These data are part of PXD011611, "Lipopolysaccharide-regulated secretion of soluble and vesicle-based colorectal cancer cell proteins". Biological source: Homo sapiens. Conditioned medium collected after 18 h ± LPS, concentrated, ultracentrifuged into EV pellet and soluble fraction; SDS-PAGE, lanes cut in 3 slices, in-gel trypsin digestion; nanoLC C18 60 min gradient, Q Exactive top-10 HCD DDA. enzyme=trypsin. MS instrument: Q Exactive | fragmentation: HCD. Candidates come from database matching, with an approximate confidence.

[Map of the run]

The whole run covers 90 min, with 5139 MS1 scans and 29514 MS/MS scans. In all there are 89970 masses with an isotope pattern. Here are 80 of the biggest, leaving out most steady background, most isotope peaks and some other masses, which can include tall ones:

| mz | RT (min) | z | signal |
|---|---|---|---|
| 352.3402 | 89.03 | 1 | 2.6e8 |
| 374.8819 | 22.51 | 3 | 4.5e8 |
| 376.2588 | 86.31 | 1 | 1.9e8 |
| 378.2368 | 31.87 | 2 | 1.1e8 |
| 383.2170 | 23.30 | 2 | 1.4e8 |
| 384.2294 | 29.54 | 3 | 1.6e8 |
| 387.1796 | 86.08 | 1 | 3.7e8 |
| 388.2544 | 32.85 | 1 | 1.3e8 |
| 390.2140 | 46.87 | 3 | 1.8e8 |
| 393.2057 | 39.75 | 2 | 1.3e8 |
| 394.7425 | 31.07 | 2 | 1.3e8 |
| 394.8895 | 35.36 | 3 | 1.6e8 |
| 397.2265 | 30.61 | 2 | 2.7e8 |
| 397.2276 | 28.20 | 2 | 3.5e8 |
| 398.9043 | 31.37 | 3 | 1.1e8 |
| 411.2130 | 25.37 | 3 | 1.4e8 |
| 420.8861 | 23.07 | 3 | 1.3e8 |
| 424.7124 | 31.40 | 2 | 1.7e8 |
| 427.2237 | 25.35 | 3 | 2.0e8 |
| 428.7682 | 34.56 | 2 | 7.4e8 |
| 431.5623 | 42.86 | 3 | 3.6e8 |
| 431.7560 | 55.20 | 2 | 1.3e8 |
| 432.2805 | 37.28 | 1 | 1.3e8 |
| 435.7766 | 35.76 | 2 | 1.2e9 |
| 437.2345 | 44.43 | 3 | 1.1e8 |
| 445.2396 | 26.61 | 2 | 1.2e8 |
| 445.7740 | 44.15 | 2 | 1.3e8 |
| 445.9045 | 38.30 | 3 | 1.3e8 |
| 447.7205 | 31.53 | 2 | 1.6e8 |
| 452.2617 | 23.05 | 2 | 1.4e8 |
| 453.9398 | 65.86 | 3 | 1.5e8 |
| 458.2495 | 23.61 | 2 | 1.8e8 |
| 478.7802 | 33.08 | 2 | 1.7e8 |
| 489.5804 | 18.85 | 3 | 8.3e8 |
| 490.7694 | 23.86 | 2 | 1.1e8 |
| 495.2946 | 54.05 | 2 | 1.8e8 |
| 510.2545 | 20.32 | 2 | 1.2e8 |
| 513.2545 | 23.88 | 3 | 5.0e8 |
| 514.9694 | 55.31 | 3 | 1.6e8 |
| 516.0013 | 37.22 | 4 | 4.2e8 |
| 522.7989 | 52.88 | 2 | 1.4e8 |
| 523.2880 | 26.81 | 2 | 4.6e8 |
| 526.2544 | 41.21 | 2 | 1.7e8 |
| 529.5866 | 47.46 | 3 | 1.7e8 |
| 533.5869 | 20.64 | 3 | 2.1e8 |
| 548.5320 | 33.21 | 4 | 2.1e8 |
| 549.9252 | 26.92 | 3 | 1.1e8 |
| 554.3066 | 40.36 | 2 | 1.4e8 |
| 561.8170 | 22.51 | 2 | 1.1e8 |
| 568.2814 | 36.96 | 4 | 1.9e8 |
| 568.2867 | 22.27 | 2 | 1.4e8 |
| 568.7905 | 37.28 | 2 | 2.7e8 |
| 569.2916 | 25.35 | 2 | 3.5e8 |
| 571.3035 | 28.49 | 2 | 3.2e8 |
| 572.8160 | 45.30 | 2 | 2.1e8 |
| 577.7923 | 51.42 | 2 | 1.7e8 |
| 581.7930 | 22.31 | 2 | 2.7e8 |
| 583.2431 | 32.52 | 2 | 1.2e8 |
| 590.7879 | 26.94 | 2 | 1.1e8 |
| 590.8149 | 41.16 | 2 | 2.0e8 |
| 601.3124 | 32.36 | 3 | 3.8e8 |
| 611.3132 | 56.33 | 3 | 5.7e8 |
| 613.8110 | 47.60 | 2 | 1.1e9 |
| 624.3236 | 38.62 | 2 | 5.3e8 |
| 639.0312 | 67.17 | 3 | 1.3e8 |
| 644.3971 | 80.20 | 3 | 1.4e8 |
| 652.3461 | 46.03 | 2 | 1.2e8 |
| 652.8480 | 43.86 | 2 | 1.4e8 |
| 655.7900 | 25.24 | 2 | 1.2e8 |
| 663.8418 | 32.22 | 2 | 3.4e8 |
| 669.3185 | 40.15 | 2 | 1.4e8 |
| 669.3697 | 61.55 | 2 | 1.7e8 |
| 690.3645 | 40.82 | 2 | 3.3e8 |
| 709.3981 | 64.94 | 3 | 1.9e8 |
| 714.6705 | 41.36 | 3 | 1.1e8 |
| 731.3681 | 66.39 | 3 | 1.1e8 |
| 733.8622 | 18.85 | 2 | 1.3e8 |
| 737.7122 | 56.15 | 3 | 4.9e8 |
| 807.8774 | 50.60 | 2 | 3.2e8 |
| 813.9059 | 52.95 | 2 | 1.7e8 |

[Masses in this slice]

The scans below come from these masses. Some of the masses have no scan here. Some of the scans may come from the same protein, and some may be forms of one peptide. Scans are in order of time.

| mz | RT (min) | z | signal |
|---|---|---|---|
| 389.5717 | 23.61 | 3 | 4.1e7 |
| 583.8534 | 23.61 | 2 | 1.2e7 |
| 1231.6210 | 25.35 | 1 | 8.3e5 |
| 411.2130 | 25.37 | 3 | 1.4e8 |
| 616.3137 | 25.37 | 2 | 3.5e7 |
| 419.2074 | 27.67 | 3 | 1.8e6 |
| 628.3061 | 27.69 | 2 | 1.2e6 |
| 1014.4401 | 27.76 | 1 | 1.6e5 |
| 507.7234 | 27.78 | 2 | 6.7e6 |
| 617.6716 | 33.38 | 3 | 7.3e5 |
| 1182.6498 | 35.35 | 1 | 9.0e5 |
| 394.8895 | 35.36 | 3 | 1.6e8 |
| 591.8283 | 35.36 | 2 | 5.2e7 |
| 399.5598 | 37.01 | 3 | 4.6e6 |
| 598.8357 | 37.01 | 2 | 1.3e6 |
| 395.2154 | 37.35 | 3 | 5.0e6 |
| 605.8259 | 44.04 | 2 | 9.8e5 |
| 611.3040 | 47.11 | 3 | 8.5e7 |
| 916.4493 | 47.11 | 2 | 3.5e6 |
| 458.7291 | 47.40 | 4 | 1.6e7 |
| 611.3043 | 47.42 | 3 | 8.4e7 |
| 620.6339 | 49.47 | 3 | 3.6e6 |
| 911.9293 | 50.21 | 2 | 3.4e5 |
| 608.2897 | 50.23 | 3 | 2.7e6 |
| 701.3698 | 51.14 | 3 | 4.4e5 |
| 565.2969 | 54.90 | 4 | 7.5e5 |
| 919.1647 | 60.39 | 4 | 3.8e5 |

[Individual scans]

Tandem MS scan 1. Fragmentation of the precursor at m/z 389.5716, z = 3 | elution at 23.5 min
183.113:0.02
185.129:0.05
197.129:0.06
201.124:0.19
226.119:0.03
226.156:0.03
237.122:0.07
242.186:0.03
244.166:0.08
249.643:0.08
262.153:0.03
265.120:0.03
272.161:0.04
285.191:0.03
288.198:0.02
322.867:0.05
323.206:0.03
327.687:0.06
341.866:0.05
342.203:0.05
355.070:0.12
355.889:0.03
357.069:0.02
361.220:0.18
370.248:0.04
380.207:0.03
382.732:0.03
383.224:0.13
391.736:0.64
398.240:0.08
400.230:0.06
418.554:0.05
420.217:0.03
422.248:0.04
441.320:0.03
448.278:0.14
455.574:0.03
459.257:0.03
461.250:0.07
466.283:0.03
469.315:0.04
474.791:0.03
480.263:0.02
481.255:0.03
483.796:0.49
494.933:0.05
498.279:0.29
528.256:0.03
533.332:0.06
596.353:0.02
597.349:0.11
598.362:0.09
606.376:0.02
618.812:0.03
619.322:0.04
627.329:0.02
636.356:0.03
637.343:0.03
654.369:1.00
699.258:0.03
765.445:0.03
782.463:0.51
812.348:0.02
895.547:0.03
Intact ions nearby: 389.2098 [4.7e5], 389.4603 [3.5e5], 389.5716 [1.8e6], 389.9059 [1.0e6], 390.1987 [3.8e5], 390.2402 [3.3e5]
What each peak is: 183.113 = b2-H2O | 185.129 = int. AI | 201.124 = b2 | 242.186 = int. IK | 244.166 = a3 | 249.643 = y4++ | 272.161 = b3 | 285.191 = int. KGV | 322.867 = y9+++ | 327.687 = y6++ | 355.889 = y10+++ | 361.220 = y3 | 370.248 = int. AIKG | 382.732 = y7-H2O++ | 383.224 = y7-NH3++ | 391.736 = y7++ | 422.248 = int. KGVH | 448.278 = y8++ | 474.791 = y9-H2O++ | 480.263 = y4-H2O | 481.255 = y4-NH3 | 483.796 = y9++ | 498.279 = y4 | 533.332 = y10++ | 597.349 = y5 | 636.356 = y6-H2O | 637.343 = y6-NH3 | 654.369 = y6 | 765.445 = y7-NH3 | 782.463 = y7 | 895.547 = y8
Candidate: TVAIKGVHSVR - high, 99%
Source protein: Fibroblast growth factor 19 (FGF19, O95750)

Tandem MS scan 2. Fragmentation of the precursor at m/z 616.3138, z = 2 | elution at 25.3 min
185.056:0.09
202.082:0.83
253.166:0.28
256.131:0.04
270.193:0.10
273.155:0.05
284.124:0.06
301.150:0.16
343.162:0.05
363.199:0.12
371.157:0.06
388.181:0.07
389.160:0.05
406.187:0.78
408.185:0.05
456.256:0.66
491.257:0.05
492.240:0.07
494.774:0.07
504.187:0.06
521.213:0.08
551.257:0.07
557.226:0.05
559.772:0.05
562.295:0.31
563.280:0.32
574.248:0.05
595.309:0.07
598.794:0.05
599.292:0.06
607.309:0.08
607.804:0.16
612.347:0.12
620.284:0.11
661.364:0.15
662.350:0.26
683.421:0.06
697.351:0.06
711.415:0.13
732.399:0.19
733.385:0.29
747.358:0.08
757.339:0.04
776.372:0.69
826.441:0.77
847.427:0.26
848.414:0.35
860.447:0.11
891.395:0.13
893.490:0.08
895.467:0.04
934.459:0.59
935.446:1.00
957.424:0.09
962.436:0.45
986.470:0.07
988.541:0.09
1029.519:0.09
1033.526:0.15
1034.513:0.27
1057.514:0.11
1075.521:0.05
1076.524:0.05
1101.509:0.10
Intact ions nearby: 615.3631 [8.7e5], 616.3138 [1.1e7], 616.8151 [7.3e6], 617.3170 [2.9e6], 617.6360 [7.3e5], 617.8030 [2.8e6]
What each peak is: 253.166 = b2-NH3 | 270.193 = b2 | 343.162 = int. ADGV | 389.160 = y3-NH3 | 406.187 = y3 | 456.256 = b4 | 504.187 = y4-NH3 | 521.213 = y4 | 551.257 = y10-NH3++ | 559.772 = y10++ | 607.309 = prec-H2O++ | 607.804 = prec-NH3++ | 612.347 = b6 | 620.284 = y5 | 683.421 = a7 | 711.415 = b7 | 776.372 = y7 | 826.441 = b8 | 891.395 = y8 | 962.436 = y9 | 986.470 = b9 | 1029.519 = a10 | 1057.514 = b10 | 1101.509 = y10-NH3
Candidate: IRADGVVDC(cam)AR - high, 99%
Source protein: Fibroblast growth factor 19 (FGF19, O95750)

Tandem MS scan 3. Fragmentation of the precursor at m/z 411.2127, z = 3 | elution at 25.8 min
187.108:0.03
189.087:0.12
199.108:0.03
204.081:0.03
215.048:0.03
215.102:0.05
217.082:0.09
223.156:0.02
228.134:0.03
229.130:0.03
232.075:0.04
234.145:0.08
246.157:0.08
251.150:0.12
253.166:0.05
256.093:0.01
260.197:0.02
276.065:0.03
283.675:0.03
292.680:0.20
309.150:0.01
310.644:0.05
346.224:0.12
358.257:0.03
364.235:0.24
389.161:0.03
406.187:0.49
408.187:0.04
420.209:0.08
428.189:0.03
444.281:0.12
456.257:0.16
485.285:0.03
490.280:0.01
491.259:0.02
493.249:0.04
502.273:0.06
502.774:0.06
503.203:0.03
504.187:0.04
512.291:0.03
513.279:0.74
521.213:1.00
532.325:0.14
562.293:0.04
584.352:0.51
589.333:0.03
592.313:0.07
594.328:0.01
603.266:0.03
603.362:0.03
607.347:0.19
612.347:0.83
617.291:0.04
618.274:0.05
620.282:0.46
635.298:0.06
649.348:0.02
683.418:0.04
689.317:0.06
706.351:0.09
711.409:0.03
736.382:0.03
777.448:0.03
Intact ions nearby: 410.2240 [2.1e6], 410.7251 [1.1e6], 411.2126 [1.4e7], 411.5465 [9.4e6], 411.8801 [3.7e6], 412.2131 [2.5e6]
Same neutral mass as scan 2, at another charge and at about the same time. The peaks in common include scan 2's b4, b6, b7, y3, y4 and y5.
What each peak is: 187.108 = int. VD-CO | 204.081 = int. C(cam)A-CO | 215.102 = int. VD | 229.130 = y2-NH3 | 232.075 = int. C(cam)A | 246.157 = y2 | 253.166 = b2-NH3 | 276.065 = int. DC(cam) | 310.644 = y5++ | 389.161 = y3-NH3 | 406.187 = y3 | 456.257 = b4 | 485.285 = a5 | 503.203 = y4-H2O | 504.187 = y4-NH3 | 513.279 = b5 | 521.213 = y4 | 584.352 = a6 | 612.347 = b6 | 620.282 = y5 | 683.418 = a7 | 711.409 = b7
Candidate: IRADGVVDC(cam)AR - high, 99%
Source protein: Fibroblast growth factor 19 (FGF19, O95750)

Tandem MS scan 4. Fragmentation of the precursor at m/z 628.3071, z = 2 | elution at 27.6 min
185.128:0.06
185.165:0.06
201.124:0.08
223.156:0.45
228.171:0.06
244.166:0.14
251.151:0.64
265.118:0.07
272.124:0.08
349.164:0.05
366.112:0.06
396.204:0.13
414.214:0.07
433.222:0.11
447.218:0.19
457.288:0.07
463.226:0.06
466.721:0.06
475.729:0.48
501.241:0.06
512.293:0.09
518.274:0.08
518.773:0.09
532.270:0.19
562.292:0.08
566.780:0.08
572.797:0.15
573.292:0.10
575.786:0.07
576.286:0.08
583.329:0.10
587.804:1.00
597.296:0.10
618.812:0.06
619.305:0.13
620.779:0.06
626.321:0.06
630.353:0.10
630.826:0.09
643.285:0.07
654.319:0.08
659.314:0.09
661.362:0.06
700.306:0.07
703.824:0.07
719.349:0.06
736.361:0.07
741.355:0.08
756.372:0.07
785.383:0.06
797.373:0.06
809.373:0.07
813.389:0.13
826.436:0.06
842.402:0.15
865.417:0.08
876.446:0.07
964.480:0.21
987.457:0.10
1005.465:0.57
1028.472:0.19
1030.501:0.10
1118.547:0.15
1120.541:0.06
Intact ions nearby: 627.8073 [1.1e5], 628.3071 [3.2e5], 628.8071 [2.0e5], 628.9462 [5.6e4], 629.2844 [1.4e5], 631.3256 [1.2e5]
What each peak is: 201.124 = int. LS | 223.156 = a2 | 251.151 = b2 | 265.118 = int. YT | 349.164 = int. GPHG | 396.204 = b3-H2O | 414.214 = b3 | 447.218 = b8++ | 466.721 = b9-H2O++ | 475.729 = b9++ | 532.270 = b10++ | 566.780 = b11-H2O++ | 575.786 = b11++ | 576.286 = b11++ 13C | 597.296 = y6 | 619.305 = prec-H2O++ | 654.319 = y7 | 659.314 = b6 | 741.355 = y8 | 756.372 = b7 | 842.402 = y9 | 987.457 = y10-H2O | 1005.465 = y10 | 1118.547 = y11
Candidate: HLYTSGPHGLSS - high, 99%
Source protein: Fibroblast growth factor 19 (FGF19, O95750)

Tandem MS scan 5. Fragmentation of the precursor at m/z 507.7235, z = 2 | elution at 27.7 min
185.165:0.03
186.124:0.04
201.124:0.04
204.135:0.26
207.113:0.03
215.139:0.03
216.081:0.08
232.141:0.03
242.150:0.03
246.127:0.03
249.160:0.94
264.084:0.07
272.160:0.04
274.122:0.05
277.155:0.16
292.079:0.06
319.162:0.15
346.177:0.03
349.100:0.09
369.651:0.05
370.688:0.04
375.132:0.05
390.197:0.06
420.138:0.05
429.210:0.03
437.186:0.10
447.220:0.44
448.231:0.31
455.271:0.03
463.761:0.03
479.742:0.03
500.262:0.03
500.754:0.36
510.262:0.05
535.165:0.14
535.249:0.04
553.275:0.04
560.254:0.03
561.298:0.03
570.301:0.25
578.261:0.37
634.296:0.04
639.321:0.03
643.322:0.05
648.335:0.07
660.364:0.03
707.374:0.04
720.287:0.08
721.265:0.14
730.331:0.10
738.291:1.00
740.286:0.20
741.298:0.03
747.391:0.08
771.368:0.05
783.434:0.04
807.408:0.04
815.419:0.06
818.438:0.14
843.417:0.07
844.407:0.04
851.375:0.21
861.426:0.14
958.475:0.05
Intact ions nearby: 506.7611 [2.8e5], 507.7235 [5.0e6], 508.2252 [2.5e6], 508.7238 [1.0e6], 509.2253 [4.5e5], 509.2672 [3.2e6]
What each peak is: 186.124 = y2-H2O | 204.135 = y2 | 246.127 = int. LC(cam)-CO | 249.160 = a2 | 264.084 = int. C(cam)M-CO | 274.122 = int. LC(cam) | 277.155 = b2 | 292.079 = int. C(cam)M | 319.162 = y3 | 349.100 = int. C(cam)MG | 369.651 = y7++ | 375.132 = int. MGAD | 390.197 = y4 | 420.138 = int. C(cam)MGA | 429.210 = y5-H2O | 437.186 = b3 | 447.220 = y5 | 560.254 = y6-H2O | 578.261 = y6 | 720.287 = y7-H2O | 721.265 = y7-NH3 | 738.291 = y7 | 851.375 = y8
Candidate: YLC(cam)MGADGK - high, 99%
Source protein: Fibroblast growth factor 19 (FGF19, O95750)

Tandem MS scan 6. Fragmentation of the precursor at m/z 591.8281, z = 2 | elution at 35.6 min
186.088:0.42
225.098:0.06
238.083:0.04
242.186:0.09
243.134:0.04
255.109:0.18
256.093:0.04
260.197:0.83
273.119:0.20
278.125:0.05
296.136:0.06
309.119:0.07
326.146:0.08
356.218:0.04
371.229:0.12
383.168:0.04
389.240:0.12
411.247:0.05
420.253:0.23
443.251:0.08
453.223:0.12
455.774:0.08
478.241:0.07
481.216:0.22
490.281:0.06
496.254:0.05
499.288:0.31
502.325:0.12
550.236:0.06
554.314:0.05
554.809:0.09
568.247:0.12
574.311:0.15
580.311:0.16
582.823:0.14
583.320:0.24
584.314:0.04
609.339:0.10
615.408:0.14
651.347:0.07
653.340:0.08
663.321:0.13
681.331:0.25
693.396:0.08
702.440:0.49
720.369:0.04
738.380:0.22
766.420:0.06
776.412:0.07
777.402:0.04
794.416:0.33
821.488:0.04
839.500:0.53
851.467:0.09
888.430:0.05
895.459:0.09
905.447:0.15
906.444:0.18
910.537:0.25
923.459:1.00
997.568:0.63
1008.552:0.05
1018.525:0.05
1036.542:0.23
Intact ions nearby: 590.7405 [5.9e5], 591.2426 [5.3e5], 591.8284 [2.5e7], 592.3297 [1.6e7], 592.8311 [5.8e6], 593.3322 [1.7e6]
What each peak is: 186.088 = b2 | 225.098 = int. HS | 242.186 = y2-H2O | 243.134 = int. LE | 255.109 = b3-H2O | 256.093 = b3-NH3 | 260.197 = y2 | 273.119 = b3 | 278.125 = int. SAH-H2O | 296.136 = int. SAH | 326.146 = b4-H2O | 356.218 = int. LLE | 371.229 = y3-H2O | 383.168 = int. SAHS | 389.240 = y3 | 411.247 = y7-H2O++ | 420.253 = y7++ | 443.251 = int. SLLE | 453.223 = b9-H2O++ | 455.774 = y8++ | 481.216 = b5 | 490.281 = y9-H2O++ | 499.288 = y9++ | 502.325 = y4 | 550.236 = b6-H2O | 554.314 = y10-H2O++ | 554.809 = y10-NH3++ | 568.247 = b6 | 582.823 = prec-H2O++ | 583.320 = prec-NH3++ | 615.408 = y5 | 653.340 = a7 | 663.321 = b7-H2O | 681.331 = b7 | 702.440 = y6 | 766.420 = a8 | 776.412 = b8-H2O | 794.416 = b8 | 821.488 = y7-H2O | 839.500 = y7 | 895.459 = a9 | 905.447 = b9-H2O | 910.537 = y8 | 923.459 = b9 | 997.568 = y9 | 1008.552 = a10 | 1018.525 = b10-H2O | 1036.542 = b10
Candidate: GQSAHSLLEIK - high, 99%
Source protein: Fibroblast growth factor 19 (FGF19, O95750)

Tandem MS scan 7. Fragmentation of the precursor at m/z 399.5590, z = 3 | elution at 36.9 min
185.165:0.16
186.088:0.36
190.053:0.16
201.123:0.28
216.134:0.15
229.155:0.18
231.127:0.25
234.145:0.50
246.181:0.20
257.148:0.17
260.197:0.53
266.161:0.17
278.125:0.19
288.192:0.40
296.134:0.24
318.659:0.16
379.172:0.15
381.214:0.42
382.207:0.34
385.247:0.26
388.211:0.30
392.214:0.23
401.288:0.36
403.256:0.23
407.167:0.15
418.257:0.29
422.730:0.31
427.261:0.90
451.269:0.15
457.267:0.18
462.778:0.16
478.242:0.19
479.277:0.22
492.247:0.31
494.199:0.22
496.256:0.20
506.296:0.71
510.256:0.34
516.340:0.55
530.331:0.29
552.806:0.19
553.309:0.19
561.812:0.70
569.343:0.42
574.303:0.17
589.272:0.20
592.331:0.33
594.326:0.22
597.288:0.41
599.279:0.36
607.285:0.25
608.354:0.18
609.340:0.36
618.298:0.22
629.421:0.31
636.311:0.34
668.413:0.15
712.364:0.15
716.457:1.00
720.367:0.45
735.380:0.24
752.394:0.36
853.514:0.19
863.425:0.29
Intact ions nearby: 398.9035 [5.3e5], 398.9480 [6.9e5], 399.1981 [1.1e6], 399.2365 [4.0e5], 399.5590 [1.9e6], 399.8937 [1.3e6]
Against scan 6, the neutral mass is about 14.01 Da heavier. Shared peaks include scan 6's b2 and y2. Moved by the same mass: scan 6's y3 to 403.256, y4 to 516.340, y5 to 629.421, y6 to 716.457, y7 to 853.514.
What each peak is: 186.088 = b2 | 260.197 = y2 | 278.125 = int. SAH-H2O | 296.134 = int. SAH | 385.247 = y3-H2O | 403.256 = y3 | 418.257 = y7-H2O++ | 427.261 = y7++ | 451.269 = int. HSLL | 457.267 = int. SLLE(me) | 462.778 = y8++ | 506.296 = y9++ | 516.340 = y4 | 561.812 = y10-NH3++ | 629.421 = y5 | 716.457 = y6 | 853.514 = y7
Candidate: GQSAHSLLE(me)IK - fairly high, 90%
Source protein: Fibroblast growth factor 19 (FGF19, O95750)

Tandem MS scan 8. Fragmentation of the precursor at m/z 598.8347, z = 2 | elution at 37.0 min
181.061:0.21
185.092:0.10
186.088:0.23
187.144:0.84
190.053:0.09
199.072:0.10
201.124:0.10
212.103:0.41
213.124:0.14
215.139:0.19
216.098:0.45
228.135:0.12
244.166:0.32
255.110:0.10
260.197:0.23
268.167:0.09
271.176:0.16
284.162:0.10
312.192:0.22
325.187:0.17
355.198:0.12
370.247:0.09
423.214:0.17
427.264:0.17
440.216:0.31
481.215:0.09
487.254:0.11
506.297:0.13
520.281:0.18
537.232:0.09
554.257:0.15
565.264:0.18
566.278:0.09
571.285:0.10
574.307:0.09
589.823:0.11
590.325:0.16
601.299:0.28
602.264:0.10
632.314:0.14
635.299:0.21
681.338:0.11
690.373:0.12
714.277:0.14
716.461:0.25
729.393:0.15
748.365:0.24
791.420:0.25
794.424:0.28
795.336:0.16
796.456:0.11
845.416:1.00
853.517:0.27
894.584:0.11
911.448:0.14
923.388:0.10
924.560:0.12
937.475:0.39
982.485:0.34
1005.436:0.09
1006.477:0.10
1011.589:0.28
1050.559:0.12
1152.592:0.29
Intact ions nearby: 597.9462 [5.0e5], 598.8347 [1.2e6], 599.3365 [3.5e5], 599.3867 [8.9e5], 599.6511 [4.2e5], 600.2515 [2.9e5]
Same neutral mass as scan 7, in a different charge state and at about the same time. Recurring here: scan 7's b2, y2, y6, y7, y7++ and y9++.
What each peak is: 186.088 = b2 | 255.110 = b3-H2O | 260.197 = y2 | 427.264 = y7++ | 481.215 = b5 | 506.297 = y9++ | 589.823 = prec-H2O++ | 590.325 = prec-NH3++ | 681.338 = b7 | 716.461 = y6 | 794.424 = b8 | 853.517 = y7 | 924.560 = y8 | 937.475 = b9 | 1011.589 = y9 | 1050.559 = b10
Candidate: GQSAHSLLE(me)IK - fairly high, 90%
Source protein: Fibroblast growth factor 19 (FGF19, O95750)

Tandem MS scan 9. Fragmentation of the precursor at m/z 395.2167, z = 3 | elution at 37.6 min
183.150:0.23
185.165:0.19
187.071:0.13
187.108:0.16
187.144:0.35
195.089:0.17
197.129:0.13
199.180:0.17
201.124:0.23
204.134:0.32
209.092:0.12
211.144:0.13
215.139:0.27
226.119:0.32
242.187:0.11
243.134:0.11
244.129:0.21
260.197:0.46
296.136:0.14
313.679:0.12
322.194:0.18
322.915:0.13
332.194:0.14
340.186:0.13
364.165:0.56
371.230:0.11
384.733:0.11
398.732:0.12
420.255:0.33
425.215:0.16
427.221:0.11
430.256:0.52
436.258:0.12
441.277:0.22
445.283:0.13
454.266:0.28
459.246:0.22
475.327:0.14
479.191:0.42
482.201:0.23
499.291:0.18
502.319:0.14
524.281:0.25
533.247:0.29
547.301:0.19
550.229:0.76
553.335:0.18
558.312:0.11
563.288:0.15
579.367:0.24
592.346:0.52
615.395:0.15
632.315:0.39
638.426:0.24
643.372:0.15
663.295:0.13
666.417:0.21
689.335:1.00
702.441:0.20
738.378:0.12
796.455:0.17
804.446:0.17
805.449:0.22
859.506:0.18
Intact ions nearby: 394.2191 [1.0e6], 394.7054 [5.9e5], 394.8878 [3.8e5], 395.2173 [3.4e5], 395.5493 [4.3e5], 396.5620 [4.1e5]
Against scan 6, the neutral mass is about 0.99 Da heavier. The peaks in common include that scan's y2, y4, y5, y6, y7++ and y9++. Moved by the same mass: that scan's b2 to 187.071, b5 to 482.201.
What each peak is: 187.071 = b2 | 242.187 = y2-H2O | 260.197 = y2 | 371.230 = y3-H2O | 420.255 = y7++ | 482.201 = b5 | 499.291 = y9++ | 502.319 = y4 | 615.395 = y5 | 702.441 = y6
Candidate: GQ(deam)SAHSLLEIK - medium, 80%
Source protein: Fibroblast growth factor 19 (FGF19, O95750), if the peptide is right

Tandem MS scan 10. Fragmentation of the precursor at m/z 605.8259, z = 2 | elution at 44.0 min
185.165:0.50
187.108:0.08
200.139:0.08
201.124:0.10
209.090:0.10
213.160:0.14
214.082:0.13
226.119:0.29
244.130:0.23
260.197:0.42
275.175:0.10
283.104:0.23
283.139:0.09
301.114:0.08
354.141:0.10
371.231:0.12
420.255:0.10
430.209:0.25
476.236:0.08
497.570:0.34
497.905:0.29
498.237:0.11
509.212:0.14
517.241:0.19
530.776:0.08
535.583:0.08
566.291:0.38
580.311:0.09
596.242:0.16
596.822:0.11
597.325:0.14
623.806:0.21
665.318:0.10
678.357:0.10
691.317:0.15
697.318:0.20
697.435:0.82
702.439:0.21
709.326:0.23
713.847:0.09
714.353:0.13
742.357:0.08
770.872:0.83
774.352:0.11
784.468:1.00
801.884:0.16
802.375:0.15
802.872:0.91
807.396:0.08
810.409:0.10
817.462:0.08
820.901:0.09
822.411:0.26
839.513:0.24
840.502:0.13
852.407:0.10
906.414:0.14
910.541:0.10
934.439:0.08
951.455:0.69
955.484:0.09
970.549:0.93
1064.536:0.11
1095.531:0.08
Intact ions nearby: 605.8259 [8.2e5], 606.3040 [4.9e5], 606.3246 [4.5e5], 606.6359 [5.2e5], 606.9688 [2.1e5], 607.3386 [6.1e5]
Compared with scan 6, this peptide measures about 28.00 Da heavier. Recurring here: scan 6's y2, y6, y7++ and y8. Shifted by that mass: scan 6's b2 to 214.082, b3 to 301.114, b5 to 509.212, b6 to 596.242, b7 to 709.326.
What each peak is: 214.082 = b2 | 260.197 = y2 | 283.104 = b3-H2O | 301.114 = b3 | 354.141 = b4-H2O | 371.231 = y3-H2O | 420.255 = y7++ | 476.236 = b9++ | 509.212 = b5 | 596.242 = b6 | 596.822 = prec-H2O++ | 597.325 = prec-H2O++ 13C | 691.317 = b7-H2O | 702.439 = y6 | 709.326 = b7 | 822.411 = b8 | 910.541 = y8 | 951.455 = b9 | 1064.536 = b10
Candidate: (fo)-GQSAHSLLEIK - medium, 70%; or GQS(fo)AHSLLEIK - very low, 5%
Source protein: Fibroblast growth factor 19 (FGF19, O95750), if the peptide is right

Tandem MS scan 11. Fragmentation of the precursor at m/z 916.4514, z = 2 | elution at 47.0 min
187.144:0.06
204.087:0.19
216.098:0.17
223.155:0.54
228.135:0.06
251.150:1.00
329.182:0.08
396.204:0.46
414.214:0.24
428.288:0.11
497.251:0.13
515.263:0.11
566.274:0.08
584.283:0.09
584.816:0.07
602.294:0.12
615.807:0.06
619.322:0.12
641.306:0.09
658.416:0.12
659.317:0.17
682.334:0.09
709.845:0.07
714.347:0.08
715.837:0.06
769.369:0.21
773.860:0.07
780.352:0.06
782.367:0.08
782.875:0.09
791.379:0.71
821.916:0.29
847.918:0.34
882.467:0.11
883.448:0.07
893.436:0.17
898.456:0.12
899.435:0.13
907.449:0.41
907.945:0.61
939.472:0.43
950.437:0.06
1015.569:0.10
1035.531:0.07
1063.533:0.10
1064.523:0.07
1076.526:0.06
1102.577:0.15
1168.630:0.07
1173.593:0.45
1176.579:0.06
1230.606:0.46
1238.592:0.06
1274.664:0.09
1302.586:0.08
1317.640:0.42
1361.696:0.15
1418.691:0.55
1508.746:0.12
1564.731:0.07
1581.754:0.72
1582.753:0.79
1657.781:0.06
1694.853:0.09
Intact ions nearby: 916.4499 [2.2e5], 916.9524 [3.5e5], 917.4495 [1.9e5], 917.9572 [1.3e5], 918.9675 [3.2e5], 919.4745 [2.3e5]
Against scan 4, the neutral mass is about 576.29 Da heavier. Recurring here: scan 4's b2, b3 and b6. Shifted by that mass: scan 4's y6 to 1173.593 (y10 here), y7 to 1230.606 (y11 here), y8 to 1317.640 (y12 here), y9 to 1418.691 (y13 here), y10 to 1581.754 (y14 here).
What each peak is: 223.155 = a2 | 251.150 = b2 | 396.204 = b3-H2O | 414.214 = b3 | 497.251 = b4-H2O | 515.263 = b4 | 584.283 = b5-H2O | 602.294 = b5 | 615.807 = y11++ | 641.306 = b6-H2O | 659.317 = b6 | 682.334 = y5 | 709.845 = y13++ | 769.369 = y6 | 782.367 = y14-H2O++ | 782.875 = y14-NH3++ | 791.379 = y14++ | 847.918 = y15++ | 893.436 = b8 | 907.449 = prec-H2O++ | 907.945 = prec-NH3++ | 939.472 = y8 | 950.437 = b9 | 1063.533 = b10 | 1076.526 = y9 | 1173.593 = y10 | 1230.606 = y11 | 1317.640 = y12 | 1418.691 = y13 | 1564.731 = y14-NH3 | 1581.754 = y14 | 1582.753 = y14 13C | 1657.781 = b15 | 1694.853 = y15
Candidate: HLYTSGPHGLSSC(cam)FLR - high, 99%
Source protein: Fibroblast growth factor 19 (FGF19, O95750)

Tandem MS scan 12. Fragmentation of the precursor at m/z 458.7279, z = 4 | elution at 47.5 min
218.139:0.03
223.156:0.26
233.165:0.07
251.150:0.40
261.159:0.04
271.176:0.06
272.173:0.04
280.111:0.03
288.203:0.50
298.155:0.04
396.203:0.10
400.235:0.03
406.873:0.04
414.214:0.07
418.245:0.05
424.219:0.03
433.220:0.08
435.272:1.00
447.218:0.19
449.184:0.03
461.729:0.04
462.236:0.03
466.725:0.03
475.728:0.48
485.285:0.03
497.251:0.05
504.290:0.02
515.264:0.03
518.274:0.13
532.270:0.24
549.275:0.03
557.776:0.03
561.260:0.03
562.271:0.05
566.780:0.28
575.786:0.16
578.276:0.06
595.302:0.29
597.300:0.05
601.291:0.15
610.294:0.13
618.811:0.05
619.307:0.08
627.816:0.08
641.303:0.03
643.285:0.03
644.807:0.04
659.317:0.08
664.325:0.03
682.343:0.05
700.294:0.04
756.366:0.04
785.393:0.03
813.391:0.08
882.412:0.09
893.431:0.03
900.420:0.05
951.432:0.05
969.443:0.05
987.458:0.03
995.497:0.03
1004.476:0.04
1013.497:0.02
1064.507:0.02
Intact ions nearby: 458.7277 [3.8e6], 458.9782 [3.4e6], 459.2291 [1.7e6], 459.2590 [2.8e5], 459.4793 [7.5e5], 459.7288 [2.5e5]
The same neutral mass as scan 11, in a different charge state. Recurring here: scan 11's b2, b3, b4, b6 and b8.
What each peak is: 218.139 = y3++ | 223.156 = a2 | 233.165 = int. FL-CO | 251.150 = b2 | 261.159 = int. FL | 271.176 = y2-NH3 | 288.203 = y2 | 298.155 = y4++ | 396.203 = b3-H2O | 414.214 = b3 | 418.245 = y3-NH3 | 433.220 = y7-NH3++ | 435.272 = y3 | 447.218 = b8++ | 461.729 = y8-NH3++ | 466.725 = b9-H2O++ | 475.728 = b9++ | 497.251 = b4-H2O | 515.264 = b4 | 532.270 = b10++ | 566.780 = b11-H2O++ | 575.786 = b11++ | 578.276 = y4-NH3 | 595.302 = y4 | 610.294 = b12-H2O++ | 619.307 = b12++ | 641.303 = b6-H2O | 659.317 = b6 | 664.325 = y5-H2O | 756.366 = b7 | 893.431 = b8
Candidate: HLYTSGPHGLSSC(cam)FLR - high, 99%
Source protein: Fibroblast growth factor 19 (FGF19, O95750)

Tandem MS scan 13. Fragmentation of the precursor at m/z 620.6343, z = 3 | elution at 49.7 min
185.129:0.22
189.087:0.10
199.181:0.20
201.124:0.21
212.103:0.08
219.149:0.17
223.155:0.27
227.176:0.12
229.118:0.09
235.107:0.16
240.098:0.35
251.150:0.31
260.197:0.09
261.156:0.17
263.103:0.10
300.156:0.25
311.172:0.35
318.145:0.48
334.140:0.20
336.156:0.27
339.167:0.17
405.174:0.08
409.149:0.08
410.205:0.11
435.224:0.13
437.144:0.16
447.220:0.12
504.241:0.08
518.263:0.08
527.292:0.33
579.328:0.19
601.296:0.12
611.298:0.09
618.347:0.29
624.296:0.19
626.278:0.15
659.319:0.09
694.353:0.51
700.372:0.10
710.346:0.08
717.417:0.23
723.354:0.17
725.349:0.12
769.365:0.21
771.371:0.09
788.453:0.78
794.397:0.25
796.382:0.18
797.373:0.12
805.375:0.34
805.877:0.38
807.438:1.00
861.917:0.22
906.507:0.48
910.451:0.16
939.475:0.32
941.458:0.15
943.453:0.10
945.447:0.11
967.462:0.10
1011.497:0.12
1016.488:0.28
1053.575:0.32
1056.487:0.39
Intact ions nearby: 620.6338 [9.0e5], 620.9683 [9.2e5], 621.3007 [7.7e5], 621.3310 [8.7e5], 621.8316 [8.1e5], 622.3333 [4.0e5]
What each peak is: -
Candidate: no confident match

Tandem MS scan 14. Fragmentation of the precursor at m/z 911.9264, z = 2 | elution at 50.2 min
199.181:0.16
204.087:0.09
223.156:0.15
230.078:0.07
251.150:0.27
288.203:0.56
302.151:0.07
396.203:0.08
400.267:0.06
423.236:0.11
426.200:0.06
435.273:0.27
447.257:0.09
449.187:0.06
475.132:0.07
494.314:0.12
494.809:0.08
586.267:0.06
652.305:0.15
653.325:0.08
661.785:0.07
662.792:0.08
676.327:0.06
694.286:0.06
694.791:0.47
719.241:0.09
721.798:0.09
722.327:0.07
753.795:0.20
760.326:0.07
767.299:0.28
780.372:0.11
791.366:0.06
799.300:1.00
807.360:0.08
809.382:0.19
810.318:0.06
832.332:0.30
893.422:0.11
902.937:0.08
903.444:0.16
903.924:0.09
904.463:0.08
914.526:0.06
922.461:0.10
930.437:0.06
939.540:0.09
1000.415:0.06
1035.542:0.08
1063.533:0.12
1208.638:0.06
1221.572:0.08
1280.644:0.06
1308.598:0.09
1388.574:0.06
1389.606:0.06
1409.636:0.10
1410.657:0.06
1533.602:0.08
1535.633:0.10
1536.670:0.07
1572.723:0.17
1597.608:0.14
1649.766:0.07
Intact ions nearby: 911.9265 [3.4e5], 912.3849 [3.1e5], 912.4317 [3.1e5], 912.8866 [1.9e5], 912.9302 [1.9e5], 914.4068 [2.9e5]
Against scan 12, the neutral mass is about 9.04 Da lighter. Recurring here: that scan's b2, b8, y2 and y3. Shifted by that mass: that scan's y4 to 586.267.
What each peak is: 223.156 = a2 | 251.150 = b2 | 288.203 = y2 | 396.203 = b3-H2O | 435.273 = y3 | 586.267 = y4 | 694.791 = b13++ | 760.326 = y6 | 893.422 = b8 | 902.937 = prec-H2O++ | 903.444 = prec-H2O++ 13C | 930.437 = y8 | 1035.542 = a10 | 1063.533 = b10 | 1221.572 = y11 | 1308.598 = y12 | 1388.574 = b13 | 1409.636 = y13 | 1535.633 = b14 | 1572.723 = y14
Candidate: HLYTSGPHGLSSC(triox)FLR - fairly high, 90%
Source protein: Fibroblast growth factor 19 (FGF19, O95750)

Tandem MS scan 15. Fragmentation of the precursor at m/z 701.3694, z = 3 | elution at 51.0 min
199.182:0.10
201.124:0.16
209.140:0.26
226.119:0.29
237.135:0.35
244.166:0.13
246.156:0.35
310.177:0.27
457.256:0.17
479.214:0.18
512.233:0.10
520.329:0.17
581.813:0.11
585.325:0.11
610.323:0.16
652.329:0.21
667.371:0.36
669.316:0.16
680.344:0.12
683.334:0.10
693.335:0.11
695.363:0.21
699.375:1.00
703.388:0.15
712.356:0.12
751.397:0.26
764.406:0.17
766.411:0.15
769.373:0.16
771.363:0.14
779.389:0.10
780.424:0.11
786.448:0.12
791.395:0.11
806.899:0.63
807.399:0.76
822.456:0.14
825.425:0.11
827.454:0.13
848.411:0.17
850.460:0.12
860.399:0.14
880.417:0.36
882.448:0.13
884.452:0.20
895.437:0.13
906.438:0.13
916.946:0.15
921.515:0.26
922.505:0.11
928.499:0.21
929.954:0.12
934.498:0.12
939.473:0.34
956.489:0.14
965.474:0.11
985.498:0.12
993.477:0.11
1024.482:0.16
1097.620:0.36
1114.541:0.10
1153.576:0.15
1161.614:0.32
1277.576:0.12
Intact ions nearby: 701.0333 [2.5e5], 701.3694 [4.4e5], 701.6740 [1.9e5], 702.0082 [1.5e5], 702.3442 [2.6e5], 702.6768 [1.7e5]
What each peak is: 520.329 = b4 | 581.813 = b10++ | 610.323 = b11++ | 695.363 = prec-NH3+++ | 769.373 = y6 | 882.448 = y7 | 928.499 = b8 | 939.473 = y8 | 985.498 = y17-H2O++
Candidate: LRHLYTSGPHGLSSC(cam)FLR selected as M+1 - medium, 70%
Source protein: Fibroblast growth factor 19 (FGF19, O95750), if the peptide is right

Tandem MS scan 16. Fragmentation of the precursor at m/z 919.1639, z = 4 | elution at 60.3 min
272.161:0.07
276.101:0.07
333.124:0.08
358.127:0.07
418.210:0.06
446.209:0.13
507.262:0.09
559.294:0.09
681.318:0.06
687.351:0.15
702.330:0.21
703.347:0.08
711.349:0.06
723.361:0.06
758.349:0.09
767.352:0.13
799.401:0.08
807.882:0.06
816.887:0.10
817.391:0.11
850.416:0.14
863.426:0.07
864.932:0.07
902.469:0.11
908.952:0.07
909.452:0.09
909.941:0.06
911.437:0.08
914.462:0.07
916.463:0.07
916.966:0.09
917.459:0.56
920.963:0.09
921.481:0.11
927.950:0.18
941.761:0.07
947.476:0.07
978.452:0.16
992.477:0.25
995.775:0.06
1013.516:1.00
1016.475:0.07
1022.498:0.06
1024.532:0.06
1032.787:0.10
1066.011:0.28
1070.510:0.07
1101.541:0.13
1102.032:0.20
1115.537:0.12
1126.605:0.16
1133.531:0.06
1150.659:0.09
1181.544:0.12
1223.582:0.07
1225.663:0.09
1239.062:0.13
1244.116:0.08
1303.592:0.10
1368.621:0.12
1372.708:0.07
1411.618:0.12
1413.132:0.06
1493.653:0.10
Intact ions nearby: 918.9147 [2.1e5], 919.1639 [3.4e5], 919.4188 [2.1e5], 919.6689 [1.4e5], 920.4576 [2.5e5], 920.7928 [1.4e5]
What each peak is: 276.101 = b2 | 333.124 = b3 | 418.210 = a4 | 446.209 = b4 | 559.294 = b5 | 687.351 = b6 | 850.416 = b7 | 863.426 = y14++ | 927.950 = y15++ | 992.477 = y16++ | 995.775 = y24+++ | 1066.011 = y17++ | 1101.541 = y18++ | 1181.544 = y19++ | 1239.062 = y20++ | 1303.592 = y21++ | 1411.618 = y23++
Candidate: M(ox)QGLLQYSEEDC(cam)AFEEEIRPDGYNVYRSEK selected as M+2 - high, 99%
Source protein: Fibroblast growth factor 19 (FGF19, O95750)

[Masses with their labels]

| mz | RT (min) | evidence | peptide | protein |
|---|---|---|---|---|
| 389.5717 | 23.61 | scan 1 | TVAIKGVHSVR | FGF19 |
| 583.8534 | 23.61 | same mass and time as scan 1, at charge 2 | TVAIKGVHSVR | FGF19 |
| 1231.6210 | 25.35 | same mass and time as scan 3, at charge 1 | IRADGVVDC(cam)AR | FGF19 |
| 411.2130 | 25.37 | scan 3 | IRADGVVDC(cam)AR | FGF19 |
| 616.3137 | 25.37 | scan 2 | IRADGVVDC(cam)AR | FGF19 |
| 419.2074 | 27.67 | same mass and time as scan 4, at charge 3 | HLYTSGPHGLSS | FGF19 |
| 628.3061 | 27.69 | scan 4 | HLYTSGPHGLSS | FGF19 |
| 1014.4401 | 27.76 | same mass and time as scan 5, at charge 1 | YLC(cam)MGADGK | FGF19 |
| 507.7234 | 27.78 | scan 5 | YLC(cam)MGADGK | FGF19 |
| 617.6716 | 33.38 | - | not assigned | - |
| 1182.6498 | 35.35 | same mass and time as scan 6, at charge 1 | GQSAHSLLEIK | FGF19 |
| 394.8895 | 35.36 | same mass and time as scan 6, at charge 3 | GQSAHSLLEIK | FGF19 |
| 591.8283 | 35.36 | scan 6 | GQSAHSLLEIK | FGF19 |
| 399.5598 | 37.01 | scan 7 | GQSAHSLLE(me)IK | FGF19 |
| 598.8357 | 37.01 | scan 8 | GQSAHSLLE(me)IK | FGF19 |
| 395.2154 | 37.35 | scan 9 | GQ(deam)SAHSLLEIK (uncertain) | FGF19, if the peptide is right |
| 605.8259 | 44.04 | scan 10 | (fo)-GQSAHSLLEIK (uncertain) | FGF19, if the peptide is right |
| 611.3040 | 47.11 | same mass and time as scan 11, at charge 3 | HLYTSGPHGLSSC(cam)FLR | FGF19 |
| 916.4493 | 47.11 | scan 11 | HLYTSGPHGLSSC(cam)FLR | FGF19 |
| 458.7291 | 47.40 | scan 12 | HLYTSGPHGLSSC(cam)FLR | FGF19 |
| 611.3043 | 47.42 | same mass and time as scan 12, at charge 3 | HLYTSGPHGLSSC(cam)FLR | FGF19 |
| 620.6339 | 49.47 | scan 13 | not assigned | - |
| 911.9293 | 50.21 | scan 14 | HLYTSGPHGLSSC(triox)FLR | FGF19 |
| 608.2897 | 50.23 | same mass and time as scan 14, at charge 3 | HLYTSGPHGLSSC(triox)FLR | FGF19 |
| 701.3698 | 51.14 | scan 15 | LRHLYTSGPHGLSSC(cam)FLR selected as M+1 (uncertain) | FGF19, if the peptide is right |
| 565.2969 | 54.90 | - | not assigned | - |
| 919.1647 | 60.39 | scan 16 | M(ox)QGLLQYSEEDC(cam)AFEEEIRPDGYNVYRSEK selected as M+2 | FGF19 |

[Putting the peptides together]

- Scans 1, 2, 3, 4, 5, 6, 7, 8, 11, 12, 14 and 16: 7 peptides of Fibroblast growth factor 19 (FGF19, O95750). These scans cover residues 46-83 and 89-138 of its 216 residues. Scans 9, 10 and 15 may belong here too.